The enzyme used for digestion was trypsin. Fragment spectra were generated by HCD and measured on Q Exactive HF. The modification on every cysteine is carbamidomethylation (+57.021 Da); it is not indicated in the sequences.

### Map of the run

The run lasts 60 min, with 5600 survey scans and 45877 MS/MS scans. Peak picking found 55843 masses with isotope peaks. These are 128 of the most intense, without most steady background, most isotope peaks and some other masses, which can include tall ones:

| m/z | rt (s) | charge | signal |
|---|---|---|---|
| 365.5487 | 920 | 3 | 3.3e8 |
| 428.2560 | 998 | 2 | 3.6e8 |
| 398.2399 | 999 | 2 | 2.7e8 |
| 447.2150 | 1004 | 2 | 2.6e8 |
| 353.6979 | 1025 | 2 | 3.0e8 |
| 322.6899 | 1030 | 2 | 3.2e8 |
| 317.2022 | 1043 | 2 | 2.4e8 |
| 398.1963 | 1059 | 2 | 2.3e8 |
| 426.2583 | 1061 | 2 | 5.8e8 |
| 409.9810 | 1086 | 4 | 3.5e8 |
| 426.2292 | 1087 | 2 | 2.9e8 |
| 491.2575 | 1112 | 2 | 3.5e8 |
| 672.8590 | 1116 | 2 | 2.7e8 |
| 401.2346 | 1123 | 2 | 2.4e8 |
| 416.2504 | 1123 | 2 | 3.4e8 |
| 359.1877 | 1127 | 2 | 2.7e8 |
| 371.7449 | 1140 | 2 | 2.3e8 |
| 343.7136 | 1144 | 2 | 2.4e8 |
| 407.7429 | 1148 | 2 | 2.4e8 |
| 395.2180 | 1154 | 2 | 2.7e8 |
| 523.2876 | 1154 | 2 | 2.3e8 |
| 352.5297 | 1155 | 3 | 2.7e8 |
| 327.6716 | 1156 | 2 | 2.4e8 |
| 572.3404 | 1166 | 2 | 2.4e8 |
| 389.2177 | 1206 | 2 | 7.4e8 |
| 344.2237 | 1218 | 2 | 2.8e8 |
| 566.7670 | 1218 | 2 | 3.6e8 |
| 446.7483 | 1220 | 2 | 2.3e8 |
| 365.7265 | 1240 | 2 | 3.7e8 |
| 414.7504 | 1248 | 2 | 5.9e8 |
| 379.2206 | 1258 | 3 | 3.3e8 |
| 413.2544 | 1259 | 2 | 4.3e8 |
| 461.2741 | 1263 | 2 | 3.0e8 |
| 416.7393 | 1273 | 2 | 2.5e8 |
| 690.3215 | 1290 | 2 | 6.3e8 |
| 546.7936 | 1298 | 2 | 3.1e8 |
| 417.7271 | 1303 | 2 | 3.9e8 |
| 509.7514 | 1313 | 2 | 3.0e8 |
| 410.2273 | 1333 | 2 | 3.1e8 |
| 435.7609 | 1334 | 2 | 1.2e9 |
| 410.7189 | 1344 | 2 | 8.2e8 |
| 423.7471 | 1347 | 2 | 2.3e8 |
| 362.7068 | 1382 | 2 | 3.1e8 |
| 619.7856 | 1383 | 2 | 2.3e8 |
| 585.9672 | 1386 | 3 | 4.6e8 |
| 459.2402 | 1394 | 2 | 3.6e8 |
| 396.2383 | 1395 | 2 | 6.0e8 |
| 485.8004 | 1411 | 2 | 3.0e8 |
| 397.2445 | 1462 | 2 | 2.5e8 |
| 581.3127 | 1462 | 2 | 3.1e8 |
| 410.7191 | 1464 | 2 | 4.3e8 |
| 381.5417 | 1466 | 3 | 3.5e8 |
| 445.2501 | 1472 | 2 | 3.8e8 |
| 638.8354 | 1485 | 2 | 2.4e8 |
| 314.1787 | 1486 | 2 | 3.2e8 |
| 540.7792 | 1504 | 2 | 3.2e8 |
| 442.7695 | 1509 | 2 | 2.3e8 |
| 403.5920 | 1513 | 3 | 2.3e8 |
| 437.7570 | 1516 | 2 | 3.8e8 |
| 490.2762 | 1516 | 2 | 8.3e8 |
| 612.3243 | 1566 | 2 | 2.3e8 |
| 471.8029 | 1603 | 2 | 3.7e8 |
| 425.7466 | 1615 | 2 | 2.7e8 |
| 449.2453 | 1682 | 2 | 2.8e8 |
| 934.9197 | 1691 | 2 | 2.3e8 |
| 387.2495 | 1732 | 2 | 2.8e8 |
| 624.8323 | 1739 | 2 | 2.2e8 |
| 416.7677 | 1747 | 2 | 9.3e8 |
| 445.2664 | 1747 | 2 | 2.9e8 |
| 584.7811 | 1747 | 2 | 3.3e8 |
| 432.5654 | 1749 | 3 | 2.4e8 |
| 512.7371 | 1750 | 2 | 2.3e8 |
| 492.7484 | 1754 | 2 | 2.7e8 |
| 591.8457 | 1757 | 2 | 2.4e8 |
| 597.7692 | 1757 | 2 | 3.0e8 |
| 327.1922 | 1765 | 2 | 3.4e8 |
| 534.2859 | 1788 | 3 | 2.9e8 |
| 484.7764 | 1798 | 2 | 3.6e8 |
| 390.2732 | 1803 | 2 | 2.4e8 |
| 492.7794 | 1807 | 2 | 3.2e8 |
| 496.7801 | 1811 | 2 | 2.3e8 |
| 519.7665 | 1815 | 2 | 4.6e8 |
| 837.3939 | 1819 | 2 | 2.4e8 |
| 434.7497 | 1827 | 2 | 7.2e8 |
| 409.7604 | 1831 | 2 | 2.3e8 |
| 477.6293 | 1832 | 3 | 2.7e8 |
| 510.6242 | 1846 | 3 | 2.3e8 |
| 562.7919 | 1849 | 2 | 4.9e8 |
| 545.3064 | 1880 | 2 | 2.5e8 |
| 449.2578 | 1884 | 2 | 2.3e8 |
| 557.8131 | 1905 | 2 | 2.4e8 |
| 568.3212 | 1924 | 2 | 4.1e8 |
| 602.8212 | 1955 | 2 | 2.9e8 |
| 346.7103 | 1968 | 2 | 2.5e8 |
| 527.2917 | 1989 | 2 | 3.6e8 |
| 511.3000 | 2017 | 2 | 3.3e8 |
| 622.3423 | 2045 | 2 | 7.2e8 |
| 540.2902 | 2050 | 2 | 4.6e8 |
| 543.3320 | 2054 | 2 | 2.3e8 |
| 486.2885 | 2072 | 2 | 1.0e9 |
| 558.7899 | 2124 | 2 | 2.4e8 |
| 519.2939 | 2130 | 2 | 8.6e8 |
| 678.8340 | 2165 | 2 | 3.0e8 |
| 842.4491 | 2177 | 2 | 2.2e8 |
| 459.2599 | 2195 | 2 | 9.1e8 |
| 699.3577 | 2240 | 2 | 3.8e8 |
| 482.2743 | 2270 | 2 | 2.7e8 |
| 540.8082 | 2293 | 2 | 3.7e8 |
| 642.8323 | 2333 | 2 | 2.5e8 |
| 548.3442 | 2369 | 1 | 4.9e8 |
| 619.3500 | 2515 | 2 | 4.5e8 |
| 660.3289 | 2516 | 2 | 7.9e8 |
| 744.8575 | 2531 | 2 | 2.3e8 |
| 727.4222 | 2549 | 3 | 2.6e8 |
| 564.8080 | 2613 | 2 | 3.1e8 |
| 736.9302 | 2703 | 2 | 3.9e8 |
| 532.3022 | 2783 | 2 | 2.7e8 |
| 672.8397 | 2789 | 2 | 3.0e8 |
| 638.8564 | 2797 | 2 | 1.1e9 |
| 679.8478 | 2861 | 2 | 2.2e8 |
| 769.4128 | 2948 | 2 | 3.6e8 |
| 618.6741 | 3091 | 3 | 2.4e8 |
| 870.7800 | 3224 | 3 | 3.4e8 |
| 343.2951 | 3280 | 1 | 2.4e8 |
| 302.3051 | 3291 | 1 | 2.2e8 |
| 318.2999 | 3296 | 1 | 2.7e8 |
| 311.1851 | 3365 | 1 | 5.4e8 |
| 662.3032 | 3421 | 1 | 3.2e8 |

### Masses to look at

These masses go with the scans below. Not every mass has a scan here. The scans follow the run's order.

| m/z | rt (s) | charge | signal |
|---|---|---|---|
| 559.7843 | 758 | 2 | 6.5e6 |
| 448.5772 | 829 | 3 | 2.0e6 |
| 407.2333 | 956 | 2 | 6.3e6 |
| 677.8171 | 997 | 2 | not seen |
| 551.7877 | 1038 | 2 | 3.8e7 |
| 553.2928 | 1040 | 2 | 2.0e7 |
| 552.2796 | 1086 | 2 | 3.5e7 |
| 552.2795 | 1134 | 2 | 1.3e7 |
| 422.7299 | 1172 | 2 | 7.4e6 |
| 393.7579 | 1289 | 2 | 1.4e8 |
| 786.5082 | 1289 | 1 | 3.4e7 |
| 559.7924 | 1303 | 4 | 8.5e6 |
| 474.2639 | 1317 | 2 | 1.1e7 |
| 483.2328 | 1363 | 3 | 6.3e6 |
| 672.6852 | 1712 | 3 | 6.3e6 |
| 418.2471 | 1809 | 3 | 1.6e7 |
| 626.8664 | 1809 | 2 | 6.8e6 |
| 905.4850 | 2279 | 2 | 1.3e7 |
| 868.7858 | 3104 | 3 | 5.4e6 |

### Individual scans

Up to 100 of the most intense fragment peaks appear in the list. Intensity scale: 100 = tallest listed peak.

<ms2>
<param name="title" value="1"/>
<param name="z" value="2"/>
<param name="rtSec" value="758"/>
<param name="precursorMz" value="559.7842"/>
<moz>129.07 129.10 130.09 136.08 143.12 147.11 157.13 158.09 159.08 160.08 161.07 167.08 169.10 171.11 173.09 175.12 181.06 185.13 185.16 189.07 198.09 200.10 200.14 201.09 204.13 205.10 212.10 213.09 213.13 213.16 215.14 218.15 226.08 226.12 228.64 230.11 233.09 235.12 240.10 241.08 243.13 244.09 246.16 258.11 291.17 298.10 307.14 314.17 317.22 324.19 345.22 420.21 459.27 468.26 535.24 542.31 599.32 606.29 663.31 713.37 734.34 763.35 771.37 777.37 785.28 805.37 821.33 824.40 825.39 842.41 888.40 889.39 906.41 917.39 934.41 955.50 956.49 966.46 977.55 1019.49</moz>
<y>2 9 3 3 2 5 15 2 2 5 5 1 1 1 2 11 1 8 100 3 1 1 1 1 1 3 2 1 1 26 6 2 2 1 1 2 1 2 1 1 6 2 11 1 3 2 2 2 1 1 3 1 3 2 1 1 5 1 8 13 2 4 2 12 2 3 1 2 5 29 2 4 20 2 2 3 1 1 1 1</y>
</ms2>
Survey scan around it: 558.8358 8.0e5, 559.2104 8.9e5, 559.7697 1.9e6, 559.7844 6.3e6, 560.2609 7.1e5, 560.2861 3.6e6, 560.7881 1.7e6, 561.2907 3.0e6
Top candidate: VIENGM(+15.99)NVAR
Assignment confidence: 99%
Interpreted peaks: [(143.12, "VA-CO internal"), (158.09, "y1-NH3"), (171.11, "VA internal"), (175.12, "y1"), (185.16, "a2"), (213.16, "b2"), (215.14, "IE-CO internal"), (226.08, "EN-H2O internal"), (243.13, "IE internal"), (244.09, "EN internal"), (246.16, "y2"), (345.22, "y3"), (459.27, "y4"), (542.31, "y5-CH4SO"), (599.32, "y6-CH4SO"), (713.37, "y7-CH4SO"), (777.37, "y7"), (842.41, "y8-CH4SO"), (888.40, "y8-H2O"), (906.41, "y8"), (955.50, "y9-CH4SO"), (1019.49, "y9")]

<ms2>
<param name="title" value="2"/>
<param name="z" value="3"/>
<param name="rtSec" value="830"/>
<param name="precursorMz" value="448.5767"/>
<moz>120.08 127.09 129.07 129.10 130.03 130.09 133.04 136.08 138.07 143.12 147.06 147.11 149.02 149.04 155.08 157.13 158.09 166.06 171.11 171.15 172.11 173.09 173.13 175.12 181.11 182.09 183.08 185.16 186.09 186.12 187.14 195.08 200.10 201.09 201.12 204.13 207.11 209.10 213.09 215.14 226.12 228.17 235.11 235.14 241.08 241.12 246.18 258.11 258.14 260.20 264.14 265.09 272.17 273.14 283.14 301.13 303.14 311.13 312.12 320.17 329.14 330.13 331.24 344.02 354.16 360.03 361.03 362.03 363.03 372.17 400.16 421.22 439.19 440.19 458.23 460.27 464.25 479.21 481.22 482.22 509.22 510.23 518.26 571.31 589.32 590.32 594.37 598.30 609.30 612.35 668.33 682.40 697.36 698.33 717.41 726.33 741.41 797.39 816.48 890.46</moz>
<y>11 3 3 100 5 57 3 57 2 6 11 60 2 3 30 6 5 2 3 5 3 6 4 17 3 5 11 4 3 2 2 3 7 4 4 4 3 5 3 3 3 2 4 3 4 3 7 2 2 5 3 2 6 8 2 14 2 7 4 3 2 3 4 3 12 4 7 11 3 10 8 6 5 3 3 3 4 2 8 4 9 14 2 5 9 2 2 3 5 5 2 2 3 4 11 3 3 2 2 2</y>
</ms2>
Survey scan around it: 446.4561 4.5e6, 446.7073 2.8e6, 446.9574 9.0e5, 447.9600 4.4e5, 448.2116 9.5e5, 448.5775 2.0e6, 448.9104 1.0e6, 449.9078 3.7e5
Top candidate: QAQEAVKEEALK
Assignment confidence: 99%
Interpreted peaks: [(129.10, "y1-H2O"), (130.09, "y1-NH3"), (147.11, "y1"), (172.11, "a2"), (182.09, "b2-H2O"), (183.08, "b2-NH3"), (200.10, "b2"), (260.20, "y2"), (311.13, "b3-NH3"), (312.12, "EEA-H2O internal"), (329.14, "AQE internal"), (330.13, "EEA internal"), (331.24, "y3"), (439.19, "b4-H2O"), (458.23, "KEEA internal"), (460.27, "y4"), (510.23, "b5-H2O"), (571.31, "y5-H2O"), (589.32, "y5"), (609.30, "b6-H2O"), (717.41, "y6"), (816.48, "y7")]

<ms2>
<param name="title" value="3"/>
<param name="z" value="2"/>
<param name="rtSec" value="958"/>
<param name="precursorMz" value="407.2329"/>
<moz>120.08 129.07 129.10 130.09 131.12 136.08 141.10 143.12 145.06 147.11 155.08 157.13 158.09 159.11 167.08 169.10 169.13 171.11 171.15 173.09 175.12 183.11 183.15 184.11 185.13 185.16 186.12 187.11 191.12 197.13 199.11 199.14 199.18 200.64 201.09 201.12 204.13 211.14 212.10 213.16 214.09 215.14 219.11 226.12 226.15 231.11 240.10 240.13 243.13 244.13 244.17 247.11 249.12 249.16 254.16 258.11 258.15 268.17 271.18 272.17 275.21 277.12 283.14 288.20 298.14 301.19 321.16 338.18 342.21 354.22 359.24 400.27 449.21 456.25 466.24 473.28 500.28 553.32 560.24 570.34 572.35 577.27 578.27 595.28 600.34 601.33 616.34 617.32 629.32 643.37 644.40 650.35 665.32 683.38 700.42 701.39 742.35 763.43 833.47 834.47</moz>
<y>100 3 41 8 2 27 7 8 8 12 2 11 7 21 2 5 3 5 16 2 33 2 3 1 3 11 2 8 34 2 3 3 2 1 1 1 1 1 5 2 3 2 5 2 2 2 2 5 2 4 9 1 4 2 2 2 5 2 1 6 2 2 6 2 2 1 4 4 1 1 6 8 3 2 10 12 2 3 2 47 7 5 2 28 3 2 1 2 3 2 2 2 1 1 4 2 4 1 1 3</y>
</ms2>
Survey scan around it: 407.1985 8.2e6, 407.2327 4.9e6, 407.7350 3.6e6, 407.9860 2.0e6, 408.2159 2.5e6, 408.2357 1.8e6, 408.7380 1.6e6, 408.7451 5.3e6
Top candidate: SGVPNAIR
Assignment confidence: 99%
Interpreted peaks: [(145.06, "b2"), (158.09, "y1-NH3"), (175.12, "y1"), (226.12, "b3-H2O"), (244.13, "b3"), (271.18, "y2-NH3"), (288.20, "y2"), (342.21, "y3-NH3"), (359.24, "y3"), (456.25, "y4-NH3"), (473.28, "y4"), (553.32, "y5-NH3"), (570.34, "y5")]

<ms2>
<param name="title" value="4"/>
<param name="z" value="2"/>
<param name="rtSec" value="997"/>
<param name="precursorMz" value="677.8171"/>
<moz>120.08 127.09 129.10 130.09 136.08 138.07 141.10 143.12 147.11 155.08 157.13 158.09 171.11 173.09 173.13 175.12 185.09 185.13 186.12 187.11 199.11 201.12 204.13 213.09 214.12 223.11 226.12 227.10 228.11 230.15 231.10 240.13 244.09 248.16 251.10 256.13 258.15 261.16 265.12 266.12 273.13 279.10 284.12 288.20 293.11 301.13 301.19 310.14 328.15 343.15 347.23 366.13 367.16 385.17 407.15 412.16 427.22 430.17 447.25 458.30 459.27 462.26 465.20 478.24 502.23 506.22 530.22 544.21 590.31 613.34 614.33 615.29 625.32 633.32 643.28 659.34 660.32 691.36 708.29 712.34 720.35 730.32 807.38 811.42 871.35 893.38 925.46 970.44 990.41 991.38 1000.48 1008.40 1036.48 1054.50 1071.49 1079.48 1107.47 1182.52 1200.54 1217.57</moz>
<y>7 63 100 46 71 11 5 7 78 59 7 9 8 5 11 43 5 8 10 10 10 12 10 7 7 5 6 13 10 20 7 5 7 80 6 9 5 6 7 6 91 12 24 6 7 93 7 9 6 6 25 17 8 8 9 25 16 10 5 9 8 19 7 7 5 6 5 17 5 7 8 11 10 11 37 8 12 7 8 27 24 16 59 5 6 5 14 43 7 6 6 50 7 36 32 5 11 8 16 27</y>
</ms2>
Top candidate: HYENVSYDVTK
Assignment confidence: 99%
Interpreted peaks: [(129.10, "y1-H2O"), (130.09, "y1-NH3"), (136.08, "immonium Y"), (147.11, "y1"), (173.13, "VT-CO internal"), (186.12, "NV-CO internal"), (187.11, "VS internal"), (201.12, "VT internal"), (214.12, "NV internal"), (223.11, "SY-CO internal"), (230.15, "y2-H2O"), (244.09, "EN internal"), (248.16, "y2"), (251.10, "SY internal"), (265.12, "YE-CO internal"), (273.13, "a2"), (279.10, "YD internal"), (293.11, "YE internal"), (301.13, "b2"), (347.23, "y3"), (366.13, "SYD internal"), (407.15, "YEN internal"), (412.16, "b3-H2O"), (430.17, "b3"), (462.26, "y4"), (465.20, "VSYD internal"), (506.22, "YENV internal"), (544.21, "b4"), (615.29, "a5"), (625.32, "y5"), (643.28, "b5"), (730.32, "b6"), (811.42, "y7"), (893.38, "b7"), (925.46, "y8"), (991.38, "b8-NH3"), (1008.40, "b8"), (1054.50, "y9"), (1079.48, "a9"), (1107.47, "b9"), (1200.54, "y10-NH3"), (1217.57, "y10")]

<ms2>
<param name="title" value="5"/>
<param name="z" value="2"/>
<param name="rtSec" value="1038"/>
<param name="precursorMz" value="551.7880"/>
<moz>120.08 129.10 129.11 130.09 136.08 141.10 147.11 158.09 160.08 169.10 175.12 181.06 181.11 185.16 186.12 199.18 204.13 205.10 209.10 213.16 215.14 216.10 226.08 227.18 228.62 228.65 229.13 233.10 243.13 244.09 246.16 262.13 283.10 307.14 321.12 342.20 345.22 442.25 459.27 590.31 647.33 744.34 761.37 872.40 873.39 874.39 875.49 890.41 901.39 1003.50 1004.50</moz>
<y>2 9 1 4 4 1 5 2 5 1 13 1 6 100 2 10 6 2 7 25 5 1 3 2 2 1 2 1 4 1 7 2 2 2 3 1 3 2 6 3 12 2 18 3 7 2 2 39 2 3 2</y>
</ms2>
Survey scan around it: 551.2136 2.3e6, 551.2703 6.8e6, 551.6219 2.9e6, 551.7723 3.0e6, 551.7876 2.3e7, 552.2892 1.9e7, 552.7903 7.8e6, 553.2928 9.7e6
Compared with scan 1, this peptide measures about 15.99 Da lighter. Shared peaks include scan 1's b2, y1, y2, y3 and y4. Moved by the same mass: that scan's y7 to 761.37, y8 to 890.41, y9 to 1003.50.
Top candidate: VIENGMNVAR
Assignment confidence: 99%
Interpreted peaks: [(129.11, "immonium R"), (158.09, "y1-NH3"), (175.12, "y1"), (185.16, "a2"), (213.16, "b2"), (215.14, "IE-CO internal"), (216.10, "EN-CO internal"), (226.08, "EN-H2O internal"), (229.13, "y2-NH3"), (243.13, "IE internal"), (244.09, "EN internal"), (246.16, "y2"), (342.20, "b3"), (345.22, "y3"), (459.27, "y4"), (590.31, "y5"), (647.33, "y6"), (744.34, "y7-NH3"), (761.37, "y7"), (872.40, "y8-H2O"), (873.39, "y8-NH3"), (890.41, "y8"), (1003.50, "y9")]

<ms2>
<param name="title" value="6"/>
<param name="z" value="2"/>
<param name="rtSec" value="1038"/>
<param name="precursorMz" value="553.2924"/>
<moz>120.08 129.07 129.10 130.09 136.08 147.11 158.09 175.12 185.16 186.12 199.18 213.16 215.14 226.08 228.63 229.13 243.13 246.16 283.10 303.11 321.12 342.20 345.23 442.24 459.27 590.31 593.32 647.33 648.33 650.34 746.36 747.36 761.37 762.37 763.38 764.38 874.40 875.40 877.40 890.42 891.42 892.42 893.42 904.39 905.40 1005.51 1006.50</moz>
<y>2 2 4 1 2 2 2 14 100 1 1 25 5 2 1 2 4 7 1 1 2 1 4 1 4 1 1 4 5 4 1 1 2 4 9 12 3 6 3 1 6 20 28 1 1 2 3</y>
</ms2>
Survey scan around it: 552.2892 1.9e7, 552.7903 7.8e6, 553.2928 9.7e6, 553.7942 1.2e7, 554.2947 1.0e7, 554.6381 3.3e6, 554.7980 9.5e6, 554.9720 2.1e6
Top candidate: VIENGMNVAR with an M+3 precursor
Assignment confidence: 99%
Interpreted peaks: [(158.09, "y1-NH3"), (175.12, "y1"), (185.16, "a2"), (213.16, "b2"), (215.14, "IE-CO internal"), (229.13, "y2-NH3"), (243.13, "IE internal"), (246.16, "y2"), (303.11, "NGM internal"), (342.20, "b3"), (345.23, "y3"), (442.24, "y4-NH3"), (459.27, "y4"), (590.31, "y5"), (647.33, "y6"), (648.33, "y6 iso1"), (761.37, "y7"), (762.37, "y7 iso1"), (763.38, "y7 iso2"), (764.38, "y7 iso3"), (890.42, "y8"), (891.42, "y8 iso1"), (892.42, "y8 iso2"), (893.42, "y8 iso3")]

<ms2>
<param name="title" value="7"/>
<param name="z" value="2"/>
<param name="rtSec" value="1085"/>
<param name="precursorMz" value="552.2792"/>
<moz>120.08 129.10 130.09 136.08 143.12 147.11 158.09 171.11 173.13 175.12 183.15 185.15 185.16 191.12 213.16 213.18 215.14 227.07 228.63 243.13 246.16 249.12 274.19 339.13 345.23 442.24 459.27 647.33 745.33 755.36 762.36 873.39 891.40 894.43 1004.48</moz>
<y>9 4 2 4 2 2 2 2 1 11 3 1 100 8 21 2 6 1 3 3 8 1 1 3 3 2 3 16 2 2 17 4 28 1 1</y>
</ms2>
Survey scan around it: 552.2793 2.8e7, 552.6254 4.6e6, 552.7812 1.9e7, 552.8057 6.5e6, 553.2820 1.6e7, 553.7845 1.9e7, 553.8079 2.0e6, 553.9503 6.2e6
Against scan 5, this peptide measures about 0.98 Da heavier. Recurring here: that scan's b2, y1, y2, y3, y4 and y6. Moved by the same mass: scan 5's y7 to 762.36, y8 to 891.40, y9 to 1004.48.
Top candidate: VIEN(+0.98)GMNVAR
Assignment confidence: 99%
Interpreted peaks: [(143.12, "VA-CO internal"), (158.09, "y1-NH3"), (171.11, "VA internal"), (175.12, "y1"), (185.16, "a2"), (213.16, "b2"), (215.14, "IE-CO internal"), (243.13, "IE internal"), (246.16, "y2"), (345.23, "y3"), (442.24, "y4-NH3"), (459.27, "y4"), (647.33, "y6"), (745.33, "y7-NH3"), (762.36, "y7"), (873.39, "y8-H2O"), (891.40, "y8"), (1004.48, "y9")]

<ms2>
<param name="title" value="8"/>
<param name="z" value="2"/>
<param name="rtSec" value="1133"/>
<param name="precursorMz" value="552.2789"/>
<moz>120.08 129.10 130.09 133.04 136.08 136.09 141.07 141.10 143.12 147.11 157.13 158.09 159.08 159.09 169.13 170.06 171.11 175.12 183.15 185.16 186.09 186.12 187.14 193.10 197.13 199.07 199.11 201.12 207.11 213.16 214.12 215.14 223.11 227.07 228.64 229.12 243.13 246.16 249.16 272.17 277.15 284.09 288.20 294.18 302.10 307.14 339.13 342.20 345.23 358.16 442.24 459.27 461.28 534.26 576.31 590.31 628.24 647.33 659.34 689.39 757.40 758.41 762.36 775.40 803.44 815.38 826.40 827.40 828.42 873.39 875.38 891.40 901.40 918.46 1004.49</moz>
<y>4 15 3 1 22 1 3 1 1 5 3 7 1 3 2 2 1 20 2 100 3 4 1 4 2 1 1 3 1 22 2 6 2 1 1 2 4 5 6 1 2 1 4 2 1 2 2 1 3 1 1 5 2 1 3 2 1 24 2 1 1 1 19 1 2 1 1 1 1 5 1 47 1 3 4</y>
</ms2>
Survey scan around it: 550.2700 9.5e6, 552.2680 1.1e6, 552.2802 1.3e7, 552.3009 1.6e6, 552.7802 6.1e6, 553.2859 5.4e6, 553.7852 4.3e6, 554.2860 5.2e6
The same precursor as scan 7. Recurring here: scan 7's y1, y2, y3, y4, y6, y7, y8 and y9.
Top candidate: VIEN(+0.98)GMNVAR
Assignment confidence: 99%
Interpreted peaks: [(143.12, "VA-CO internal"), (158.09, "y1-NH3"), (171.11, "VA internal"), (175.12, "y1"), (185.16, "a2"), (186.12, "NV-CO internal"), (213.16, "b2"), (214.12, "NV internal"), (215.14, "IE-CO internal"), (243.13, "IE internal"), (246.16, "y2"), (284.09, "EN(+0.98)G-H2O internal"), (302.10, "EN(+0.98)G internal"), (342.20, "b3"), (345.23, "y3"), (358.16, "IEN(+0.98) internal"), (442.24, "y4-NH3"), (459.27, "y4"), (590.31, "y5"), (647.33, "y6"), (762.36, "y7"), (873.39, "y8-H2O"), (891.40, "y8"), (1004.49, "y9")]

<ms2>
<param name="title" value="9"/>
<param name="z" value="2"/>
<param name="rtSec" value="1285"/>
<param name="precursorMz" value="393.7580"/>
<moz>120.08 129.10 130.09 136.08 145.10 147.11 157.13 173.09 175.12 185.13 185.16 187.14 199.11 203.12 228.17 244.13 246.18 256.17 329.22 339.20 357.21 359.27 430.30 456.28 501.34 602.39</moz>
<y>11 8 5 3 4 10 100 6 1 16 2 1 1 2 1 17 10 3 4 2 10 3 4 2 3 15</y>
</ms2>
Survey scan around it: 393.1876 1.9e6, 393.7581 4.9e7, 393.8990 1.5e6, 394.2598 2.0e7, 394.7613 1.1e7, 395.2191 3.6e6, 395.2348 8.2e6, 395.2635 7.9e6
Top candidate: AITAALVK
Assignment confidence: 99%
Interpreted peaks: [(129.10, "y1-H2O"), (130.09, "y1-NH3"), (145.10, "TA-CO internal"), (147.11, "y1"), (157.13, "a2"), (173.09, "TA internal"), (185.13, "b2"), (228.17, "y2-H2O"), (244.13, "TAA internal"), (246.18, "y2"), (256.17, "AAL internal"), (329.22, "a4"), (339.20, "b4-H2O"), (357.21, "b4"), (359.27, "y3"), (430.30, "y4"), (501.34, "y5"), (602.39, "y6")]

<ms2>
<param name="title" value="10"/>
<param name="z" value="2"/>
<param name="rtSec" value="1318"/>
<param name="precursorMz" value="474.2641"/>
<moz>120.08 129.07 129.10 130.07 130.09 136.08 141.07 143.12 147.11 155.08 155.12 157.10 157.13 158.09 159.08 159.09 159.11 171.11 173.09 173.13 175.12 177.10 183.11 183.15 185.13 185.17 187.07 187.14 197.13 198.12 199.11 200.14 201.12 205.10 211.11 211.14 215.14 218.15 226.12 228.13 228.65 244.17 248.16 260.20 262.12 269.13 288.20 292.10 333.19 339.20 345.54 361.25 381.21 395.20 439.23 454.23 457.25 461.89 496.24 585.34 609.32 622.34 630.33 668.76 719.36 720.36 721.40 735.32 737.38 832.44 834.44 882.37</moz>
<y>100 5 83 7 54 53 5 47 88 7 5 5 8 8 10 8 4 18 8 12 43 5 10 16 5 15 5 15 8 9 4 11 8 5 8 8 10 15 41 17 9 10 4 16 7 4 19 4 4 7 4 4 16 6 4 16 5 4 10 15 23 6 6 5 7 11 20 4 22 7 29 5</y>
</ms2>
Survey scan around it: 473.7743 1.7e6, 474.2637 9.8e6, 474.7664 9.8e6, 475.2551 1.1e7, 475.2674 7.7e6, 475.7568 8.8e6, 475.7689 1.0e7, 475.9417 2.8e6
Top candidate: IPQIDYAK
Assignment confidence: 99%
Interpreted peaks: [(129.10, "y1-H2O"), (130.09, "y1-NH3"), (136.08, "immonium Y"), (147.11, "y1"), (183.15, "a2"), (200.14, "y2-H2O"), (201.12, "y2-NH3"), (211.14, "b2"), (218.15, "y2"), (339.20, "b3"), (381.21, "y3"), (454.23, "PQID internal"), (496.24, "y4"), (609.32, "y5"), (720.36, "y6-NH3"), (737.38, "y6"), (834.44, "y7")]

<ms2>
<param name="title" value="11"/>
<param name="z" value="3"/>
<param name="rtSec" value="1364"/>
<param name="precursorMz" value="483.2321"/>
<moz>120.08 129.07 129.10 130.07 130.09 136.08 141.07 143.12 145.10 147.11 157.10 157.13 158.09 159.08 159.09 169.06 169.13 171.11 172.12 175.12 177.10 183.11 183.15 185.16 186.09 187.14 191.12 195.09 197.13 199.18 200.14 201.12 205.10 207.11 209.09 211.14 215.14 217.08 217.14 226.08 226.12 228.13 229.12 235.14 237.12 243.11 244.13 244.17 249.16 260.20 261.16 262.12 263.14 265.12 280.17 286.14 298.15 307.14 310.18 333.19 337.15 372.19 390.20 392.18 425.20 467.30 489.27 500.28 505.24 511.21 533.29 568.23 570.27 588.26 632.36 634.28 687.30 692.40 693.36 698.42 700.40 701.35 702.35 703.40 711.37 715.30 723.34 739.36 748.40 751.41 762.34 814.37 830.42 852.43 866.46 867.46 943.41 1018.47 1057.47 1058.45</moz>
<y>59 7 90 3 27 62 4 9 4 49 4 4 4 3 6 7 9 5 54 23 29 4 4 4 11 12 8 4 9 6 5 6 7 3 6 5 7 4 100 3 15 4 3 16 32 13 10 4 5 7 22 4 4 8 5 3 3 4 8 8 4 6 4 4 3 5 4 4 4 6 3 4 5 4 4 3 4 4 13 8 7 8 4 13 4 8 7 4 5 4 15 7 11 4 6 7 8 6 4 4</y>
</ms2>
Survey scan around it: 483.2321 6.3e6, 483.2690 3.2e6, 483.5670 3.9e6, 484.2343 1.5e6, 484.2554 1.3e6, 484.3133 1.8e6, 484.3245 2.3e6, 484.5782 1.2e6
Top candidate: MIGQGMHGFVENK
Assignment confidence: 99%
Interpreted peaks: [(120.08, "immonium F"), (129.10, "y1-H2O"), (130.09, "y1-NH3"), (147.11, "y1"), (217.14, "a2"), (243.11, "GQG internal"), (244.13, "y2-NH3"), (261.16, "y2"), (372.19, "y3-H2O"), (390.20, "y3"), (489.27, "y4"), (693.36, "y6"), (830.42, "y7"), (1018.47, "y9")]

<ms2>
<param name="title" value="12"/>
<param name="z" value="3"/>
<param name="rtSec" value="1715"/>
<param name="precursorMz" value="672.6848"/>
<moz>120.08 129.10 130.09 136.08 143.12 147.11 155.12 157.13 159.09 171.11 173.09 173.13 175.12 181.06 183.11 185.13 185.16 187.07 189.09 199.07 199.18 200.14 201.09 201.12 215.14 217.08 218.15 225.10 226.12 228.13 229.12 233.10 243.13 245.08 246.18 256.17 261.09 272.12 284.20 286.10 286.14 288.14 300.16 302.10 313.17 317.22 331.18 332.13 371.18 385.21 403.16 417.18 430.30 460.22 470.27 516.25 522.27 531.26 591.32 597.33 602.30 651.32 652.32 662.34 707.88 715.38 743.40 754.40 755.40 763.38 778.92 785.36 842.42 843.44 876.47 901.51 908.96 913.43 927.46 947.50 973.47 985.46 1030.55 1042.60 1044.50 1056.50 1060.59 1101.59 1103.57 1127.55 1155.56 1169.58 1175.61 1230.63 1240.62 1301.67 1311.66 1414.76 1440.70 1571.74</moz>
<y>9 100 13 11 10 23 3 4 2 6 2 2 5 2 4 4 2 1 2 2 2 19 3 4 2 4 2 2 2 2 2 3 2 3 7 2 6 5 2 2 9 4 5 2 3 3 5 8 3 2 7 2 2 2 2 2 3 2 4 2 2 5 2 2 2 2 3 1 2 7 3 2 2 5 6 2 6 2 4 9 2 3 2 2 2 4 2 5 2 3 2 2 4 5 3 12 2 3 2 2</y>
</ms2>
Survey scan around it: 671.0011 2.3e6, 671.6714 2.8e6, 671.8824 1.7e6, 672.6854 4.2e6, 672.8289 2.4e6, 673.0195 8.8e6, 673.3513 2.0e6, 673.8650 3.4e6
Top candidate: AKMEAAIAEAEERGELAVK
Assignment confidence: 99%
Interpreted peaks: [(129.10, "y1-H2O"), (130.09, "y1-NH3"), (147.11, "y1"), (183.11, "b2-NH3"), (200.14, "b2"), (246.18, "y2"), (256.17, "AAI internal"), (272.12, "EAA internal"), (284.20, "LAV internal"), (300.16, "GEL internal"), (313.17, "b3-H2O"), (317.22, "y3"), (331.18, "b3"), (332.13, "MEA internal"), (385.21, "EAAI internal"), (403.16, "MEAA internal"), (430.30, "y4"), (460.22, "b4"), (531.26, "b5"), (602.30, "b6"), (707.88, "y13(2+)"), (715.38, "b7"), (743.40, "y14(2+)"), (778.92, "y15(2+)"), (785.36, "b15-NH3(2+)"), (843.44, "y16(2+)"), (901.51, "y8"), (908.96, "y17(2+)"), (1030.55, "y9"), (1101.59, "y10"), (1230.63, "y11"), (1301.67, "y12"), (1414.76, "y13")]

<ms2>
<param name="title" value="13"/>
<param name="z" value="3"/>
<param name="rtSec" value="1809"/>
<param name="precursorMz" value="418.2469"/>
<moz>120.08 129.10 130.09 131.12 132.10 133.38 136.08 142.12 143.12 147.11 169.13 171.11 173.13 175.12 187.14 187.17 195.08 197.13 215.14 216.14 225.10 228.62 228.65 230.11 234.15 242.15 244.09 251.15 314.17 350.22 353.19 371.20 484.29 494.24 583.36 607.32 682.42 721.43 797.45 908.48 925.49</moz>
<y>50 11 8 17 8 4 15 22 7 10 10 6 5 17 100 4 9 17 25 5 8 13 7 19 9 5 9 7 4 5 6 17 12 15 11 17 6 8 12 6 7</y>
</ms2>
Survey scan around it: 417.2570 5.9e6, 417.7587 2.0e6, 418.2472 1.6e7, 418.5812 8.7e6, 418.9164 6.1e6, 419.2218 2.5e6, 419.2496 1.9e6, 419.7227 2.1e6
Top candidate: ITLQDVVLHSK
Assignment confidence: 99%
Interpreted peaks: [(129.10, "y1-H2O"), (130.09, "y1-NH3"), (147.11, "y1"), (187.14, "a2"), (197.13, "b2-H2O"), (215.14, "b2"), (225.10, "HS internal"), (234.15, "y2"), (242.15, "LQ internal"), (244.09, "QD internal"), (251.15, "LH internal"), (314.17, "DVV internal"), (350.22, "VLH internal"), (353.19, "y3-H2O"), (371.20, "y3"), (484.29, "y4"), (583.36, "y5"), (682.42, "y6"), (797.45, "y7"), (908.48, "y8-NH3"), (925.49, "y8")]

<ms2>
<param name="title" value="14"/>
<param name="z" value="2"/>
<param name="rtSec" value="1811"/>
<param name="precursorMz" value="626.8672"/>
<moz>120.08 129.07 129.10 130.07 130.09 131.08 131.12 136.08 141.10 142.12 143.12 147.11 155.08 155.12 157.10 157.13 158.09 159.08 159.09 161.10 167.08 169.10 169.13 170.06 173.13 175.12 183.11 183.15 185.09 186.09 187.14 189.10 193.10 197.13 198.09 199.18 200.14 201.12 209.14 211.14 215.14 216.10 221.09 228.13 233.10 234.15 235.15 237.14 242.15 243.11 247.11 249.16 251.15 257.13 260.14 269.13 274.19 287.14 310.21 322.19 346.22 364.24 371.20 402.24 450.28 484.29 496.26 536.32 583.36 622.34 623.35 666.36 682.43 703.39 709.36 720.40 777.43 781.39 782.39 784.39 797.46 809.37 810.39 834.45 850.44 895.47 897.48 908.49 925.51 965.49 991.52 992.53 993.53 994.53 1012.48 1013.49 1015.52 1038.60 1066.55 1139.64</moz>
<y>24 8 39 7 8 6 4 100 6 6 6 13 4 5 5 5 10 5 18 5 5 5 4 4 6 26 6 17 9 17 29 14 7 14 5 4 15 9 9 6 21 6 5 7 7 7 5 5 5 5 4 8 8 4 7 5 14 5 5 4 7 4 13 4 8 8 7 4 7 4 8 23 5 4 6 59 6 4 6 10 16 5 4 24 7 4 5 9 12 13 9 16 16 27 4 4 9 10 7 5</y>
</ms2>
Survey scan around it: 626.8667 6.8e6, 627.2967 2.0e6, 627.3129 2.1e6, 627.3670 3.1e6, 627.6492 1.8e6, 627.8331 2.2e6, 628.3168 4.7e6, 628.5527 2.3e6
The same neutral mass as scan 13, in a different charge state and at about the same time. Shared peaks include scan 13's y1, y2, y3, y4, y5, y6, y7 and y8.
Top candidate: ITLQDVVLHSK
Assignment confidence: 99%
Interpreted peaks: [(129.10, "y1-H2O"), (130.09, "y1-NH3"), (147.11, "y1"), (187.14, "a2"), (197.13, "b2-H2O"), (215.14, "b2"), (234.15, "y2"), (310.21, "b3-H2O"), (371.20, "y3"), (484.29, "y4"), (583.36, "y5"), (682.43, "y6"), (797.46, "y7"), (908.49, "y8-NH3"), (925.51, "y8"), (1038.60, "y9"), (1139.64, "y10")]
Apparently also in the isolation window: GAGTMNPSTFLR (2+, m/z 626.31): b2 129.07, y1 175.12, b3 186.09, b4 287.14, y4 536.32, y6 720.40, y7 834.45, y8 965.49, y9 1066.55

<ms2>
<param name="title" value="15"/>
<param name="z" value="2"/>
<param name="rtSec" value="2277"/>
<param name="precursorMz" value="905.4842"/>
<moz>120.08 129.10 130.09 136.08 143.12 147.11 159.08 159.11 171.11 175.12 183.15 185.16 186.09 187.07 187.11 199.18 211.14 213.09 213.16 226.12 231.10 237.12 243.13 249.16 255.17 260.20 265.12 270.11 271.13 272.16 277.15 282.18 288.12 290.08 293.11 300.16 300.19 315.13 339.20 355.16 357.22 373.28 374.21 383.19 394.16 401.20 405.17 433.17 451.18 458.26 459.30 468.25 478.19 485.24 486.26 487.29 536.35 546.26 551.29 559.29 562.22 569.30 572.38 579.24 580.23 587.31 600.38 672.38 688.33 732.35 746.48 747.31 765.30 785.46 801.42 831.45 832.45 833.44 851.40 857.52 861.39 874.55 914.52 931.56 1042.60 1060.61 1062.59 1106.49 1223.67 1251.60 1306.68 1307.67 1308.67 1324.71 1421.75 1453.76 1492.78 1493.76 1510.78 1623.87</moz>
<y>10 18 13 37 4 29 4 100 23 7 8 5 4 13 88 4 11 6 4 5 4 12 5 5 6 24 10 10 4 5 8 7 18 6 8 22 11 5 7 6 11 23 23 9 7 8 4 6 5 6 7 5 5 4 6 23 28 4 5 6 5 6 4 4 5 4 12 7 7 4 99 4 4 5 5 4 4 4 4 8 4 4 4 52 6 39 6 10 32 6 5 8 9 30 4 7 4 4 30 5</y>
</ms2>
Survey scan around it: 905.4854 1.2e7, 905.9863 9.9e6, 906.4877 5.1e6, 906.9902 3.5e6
Top candidate: SVIGETYEGQPLYLLK
Assignment confidence: 99%
Interpreted peaks: [(129.10, "y1-H2O"), (130.09, "y1-NH3"), (136.08, "immonium Y"), (143.12, "IG-CO internal"), (147.11, "y1"), (159.11, "a2"), (171.11, "IG internal"), (183.15, "PL-CO internal"), (185.16, "VI-CO internal"), (186.09, "GQ internal"), (187.11, "b2"), (211.14, "PL internal"), (213.09, "ET-H2O internal"), (213.16, "VI internal"), (226.12, "QP internal"), (231.10, "ET internal"), (237.12, "TY-CO internal"), (249.16, "LY-CO internal"), (260.20, "y2"), (265.12, "TY internal"), (270.11, "GET-H2O internal"), (277.15, "LY internal"), (282.18, "b3-H2O"), (288.12, "GET internal"), (293.11, "YE internal"), (300.16, "IGE internal"), (300.19, "b3"), (315.13, "EGQ internal"), (339.20, "b4-H2O"), (357.22, "b4"), (373.28, "y3"), (374.21, "PLY internal"), (394.16, "ETY internal"), (401.20, "IGET internal"), (451.18, "GETY internal"), (458.26, "a5"), (478.19, "YEGQ internal"), (486.26, "b5"), (487.29, "PLYL internal"), (536.35, "y4"), (569.30, "b6-H2O"), (587.31, "b6"), (600.38, "PLYLL internal"), (732.35, "b7-H2O"), (746.48, "y6"), (857.52, "y7-NH3"), (874.55, "y7"), (931.56, "y8"), (1042.60, "y9-H2O"), (1060.61, "y9"), (1223.67, "y10"), (1324.71, "y11"), (1453.76, "y12"), (1492.78, "y13-H2O"), (1493.76, "y13-NH3"), (1510.78, "y13"), (1623.87, "y14")]

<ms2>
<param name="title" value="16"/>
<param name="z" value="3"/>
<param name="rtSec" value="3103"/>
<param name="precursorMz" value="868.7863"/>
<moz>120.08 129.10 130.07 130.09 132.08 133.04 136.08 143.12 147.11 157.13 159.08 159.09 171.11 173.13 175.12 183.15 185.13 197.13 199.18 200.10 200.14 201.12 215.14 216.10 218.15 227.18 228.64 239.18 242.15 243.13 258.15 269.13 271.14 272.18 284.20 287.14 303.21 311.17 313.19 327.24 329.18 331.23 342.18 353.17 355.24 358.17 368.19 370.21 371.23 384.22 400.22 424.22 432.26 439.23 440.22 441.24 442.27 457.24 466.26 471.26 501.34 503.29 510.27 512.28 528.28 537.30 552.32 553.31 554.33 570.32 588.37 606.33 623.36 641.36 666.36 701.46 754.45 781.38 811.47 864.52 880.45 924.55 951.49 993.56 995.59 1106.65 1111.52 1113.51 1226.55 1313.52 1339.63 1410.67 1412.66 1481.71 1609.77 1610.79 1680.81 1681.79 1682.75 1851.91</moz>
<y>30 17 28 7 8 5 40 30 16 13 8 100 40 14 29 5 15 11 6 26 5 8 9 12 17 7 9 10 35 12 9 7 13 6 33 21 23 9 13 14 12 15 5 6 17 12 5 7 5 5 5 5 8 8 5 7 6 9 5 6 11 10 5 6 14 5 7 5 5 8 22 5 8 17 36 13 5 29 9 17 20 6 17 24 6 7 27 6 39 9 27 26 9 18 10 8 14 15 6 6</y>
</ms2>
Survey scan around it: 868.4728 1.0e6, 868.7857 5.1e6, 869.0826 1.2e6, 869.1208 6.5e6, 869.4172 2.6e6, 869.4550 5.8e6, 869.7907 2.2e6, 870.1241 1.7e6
Top candidate: IGIASQALGIAQAALDCAVDYAEKR
Assignment confidence: 99%
Interpreted peaks: [(133.04, "immonium C(cam)"), (136.08, "immonium Y"), (143.12, "a2"), (157.13, "IA-CO internal"), (159.08, "AS internal"), (171.11, "b2"), (175.12, "y1"), (185.13, "IA internal"), (200.10, "QA internal"), (216.10, "SQ internal"), (242.15, "GIA internal"), (258.15, "EK internal"), (269.13, "ASQ-H2O internal"), (271.14, "AQA internal"), (284.20, "b3"), (287.14, "ASQ internal"), (303.21, "y2"), (311.17, "AEK-H2O internal"), (313.19, "QAL internal"), (327.24, "a4"), (329.18, "AEK internal"), (342.18, "AQAA internal"), (355.24, "b4"), (358.17, "ASQA internal"), (370.21, "QALG internal"), (384.22, "IAQA internal"), (400.22, "IASQ internal"), (432.26, "y3"), (442.27, "b5"), (503.29, "y4"), (552.32, "b6-H2O"), (570.32, "b6"), (623.36, "b7-H2O"), (641.36, "b7"), (666.36, "y5"), (754.45, "b8"), (781.38, "y6"), (811.47, "b9"), (880.45, "y7"), (924.55, "b10"), (951.49, "y8"), (995.59, "b11"), (1111.52, "y9"), (1226.55, "y10"), (1339.63, "y11"), (1410.67, "y12"), (1481.71, "y13"), (1609.77, "y14"), (1680.81, "y15")]

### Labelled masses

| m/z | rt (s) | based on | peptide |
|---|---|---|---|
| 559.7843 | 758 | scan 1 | VIENGM(+15.99)NVAR |
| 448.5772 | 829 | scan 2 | QAQEAVKEEALK |
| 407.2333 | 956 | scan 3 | SGVPNAIR |
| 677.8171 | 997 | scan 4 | HYENVSYDVTK |
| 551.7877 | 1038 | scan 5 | VIENGMNVAR |
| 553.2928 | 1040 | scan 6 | VIENGMNVAR with an M+3 precursor |
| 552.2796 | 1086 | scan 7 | VIEN(+0.98)GMNVAR |
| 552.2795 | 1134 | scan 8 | VIEN(+0.98)GMNVAR |
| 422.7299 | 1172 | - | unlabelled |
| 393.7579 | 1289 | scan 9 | AITAALVK |
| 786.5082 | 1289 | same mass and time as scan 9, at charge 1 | AITAALVK |
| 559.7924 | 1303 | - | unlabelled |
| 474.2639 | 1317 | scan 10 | IPQIDYAK |
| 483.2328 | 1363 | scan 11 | MIGQGMHGFVENK |
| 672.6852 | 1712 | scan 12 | AKMEAAIAEAEERGELAVK |
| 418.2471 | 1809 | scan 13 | ITLQDVVLHSK |
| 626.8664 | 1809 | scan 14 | ITLQDVVLHSK |
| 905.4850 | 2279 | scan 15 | SVIGETYEGQPLYLLK |
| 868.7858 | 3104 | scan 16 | IGIASQALGIAQAALDCAVDYAEKR |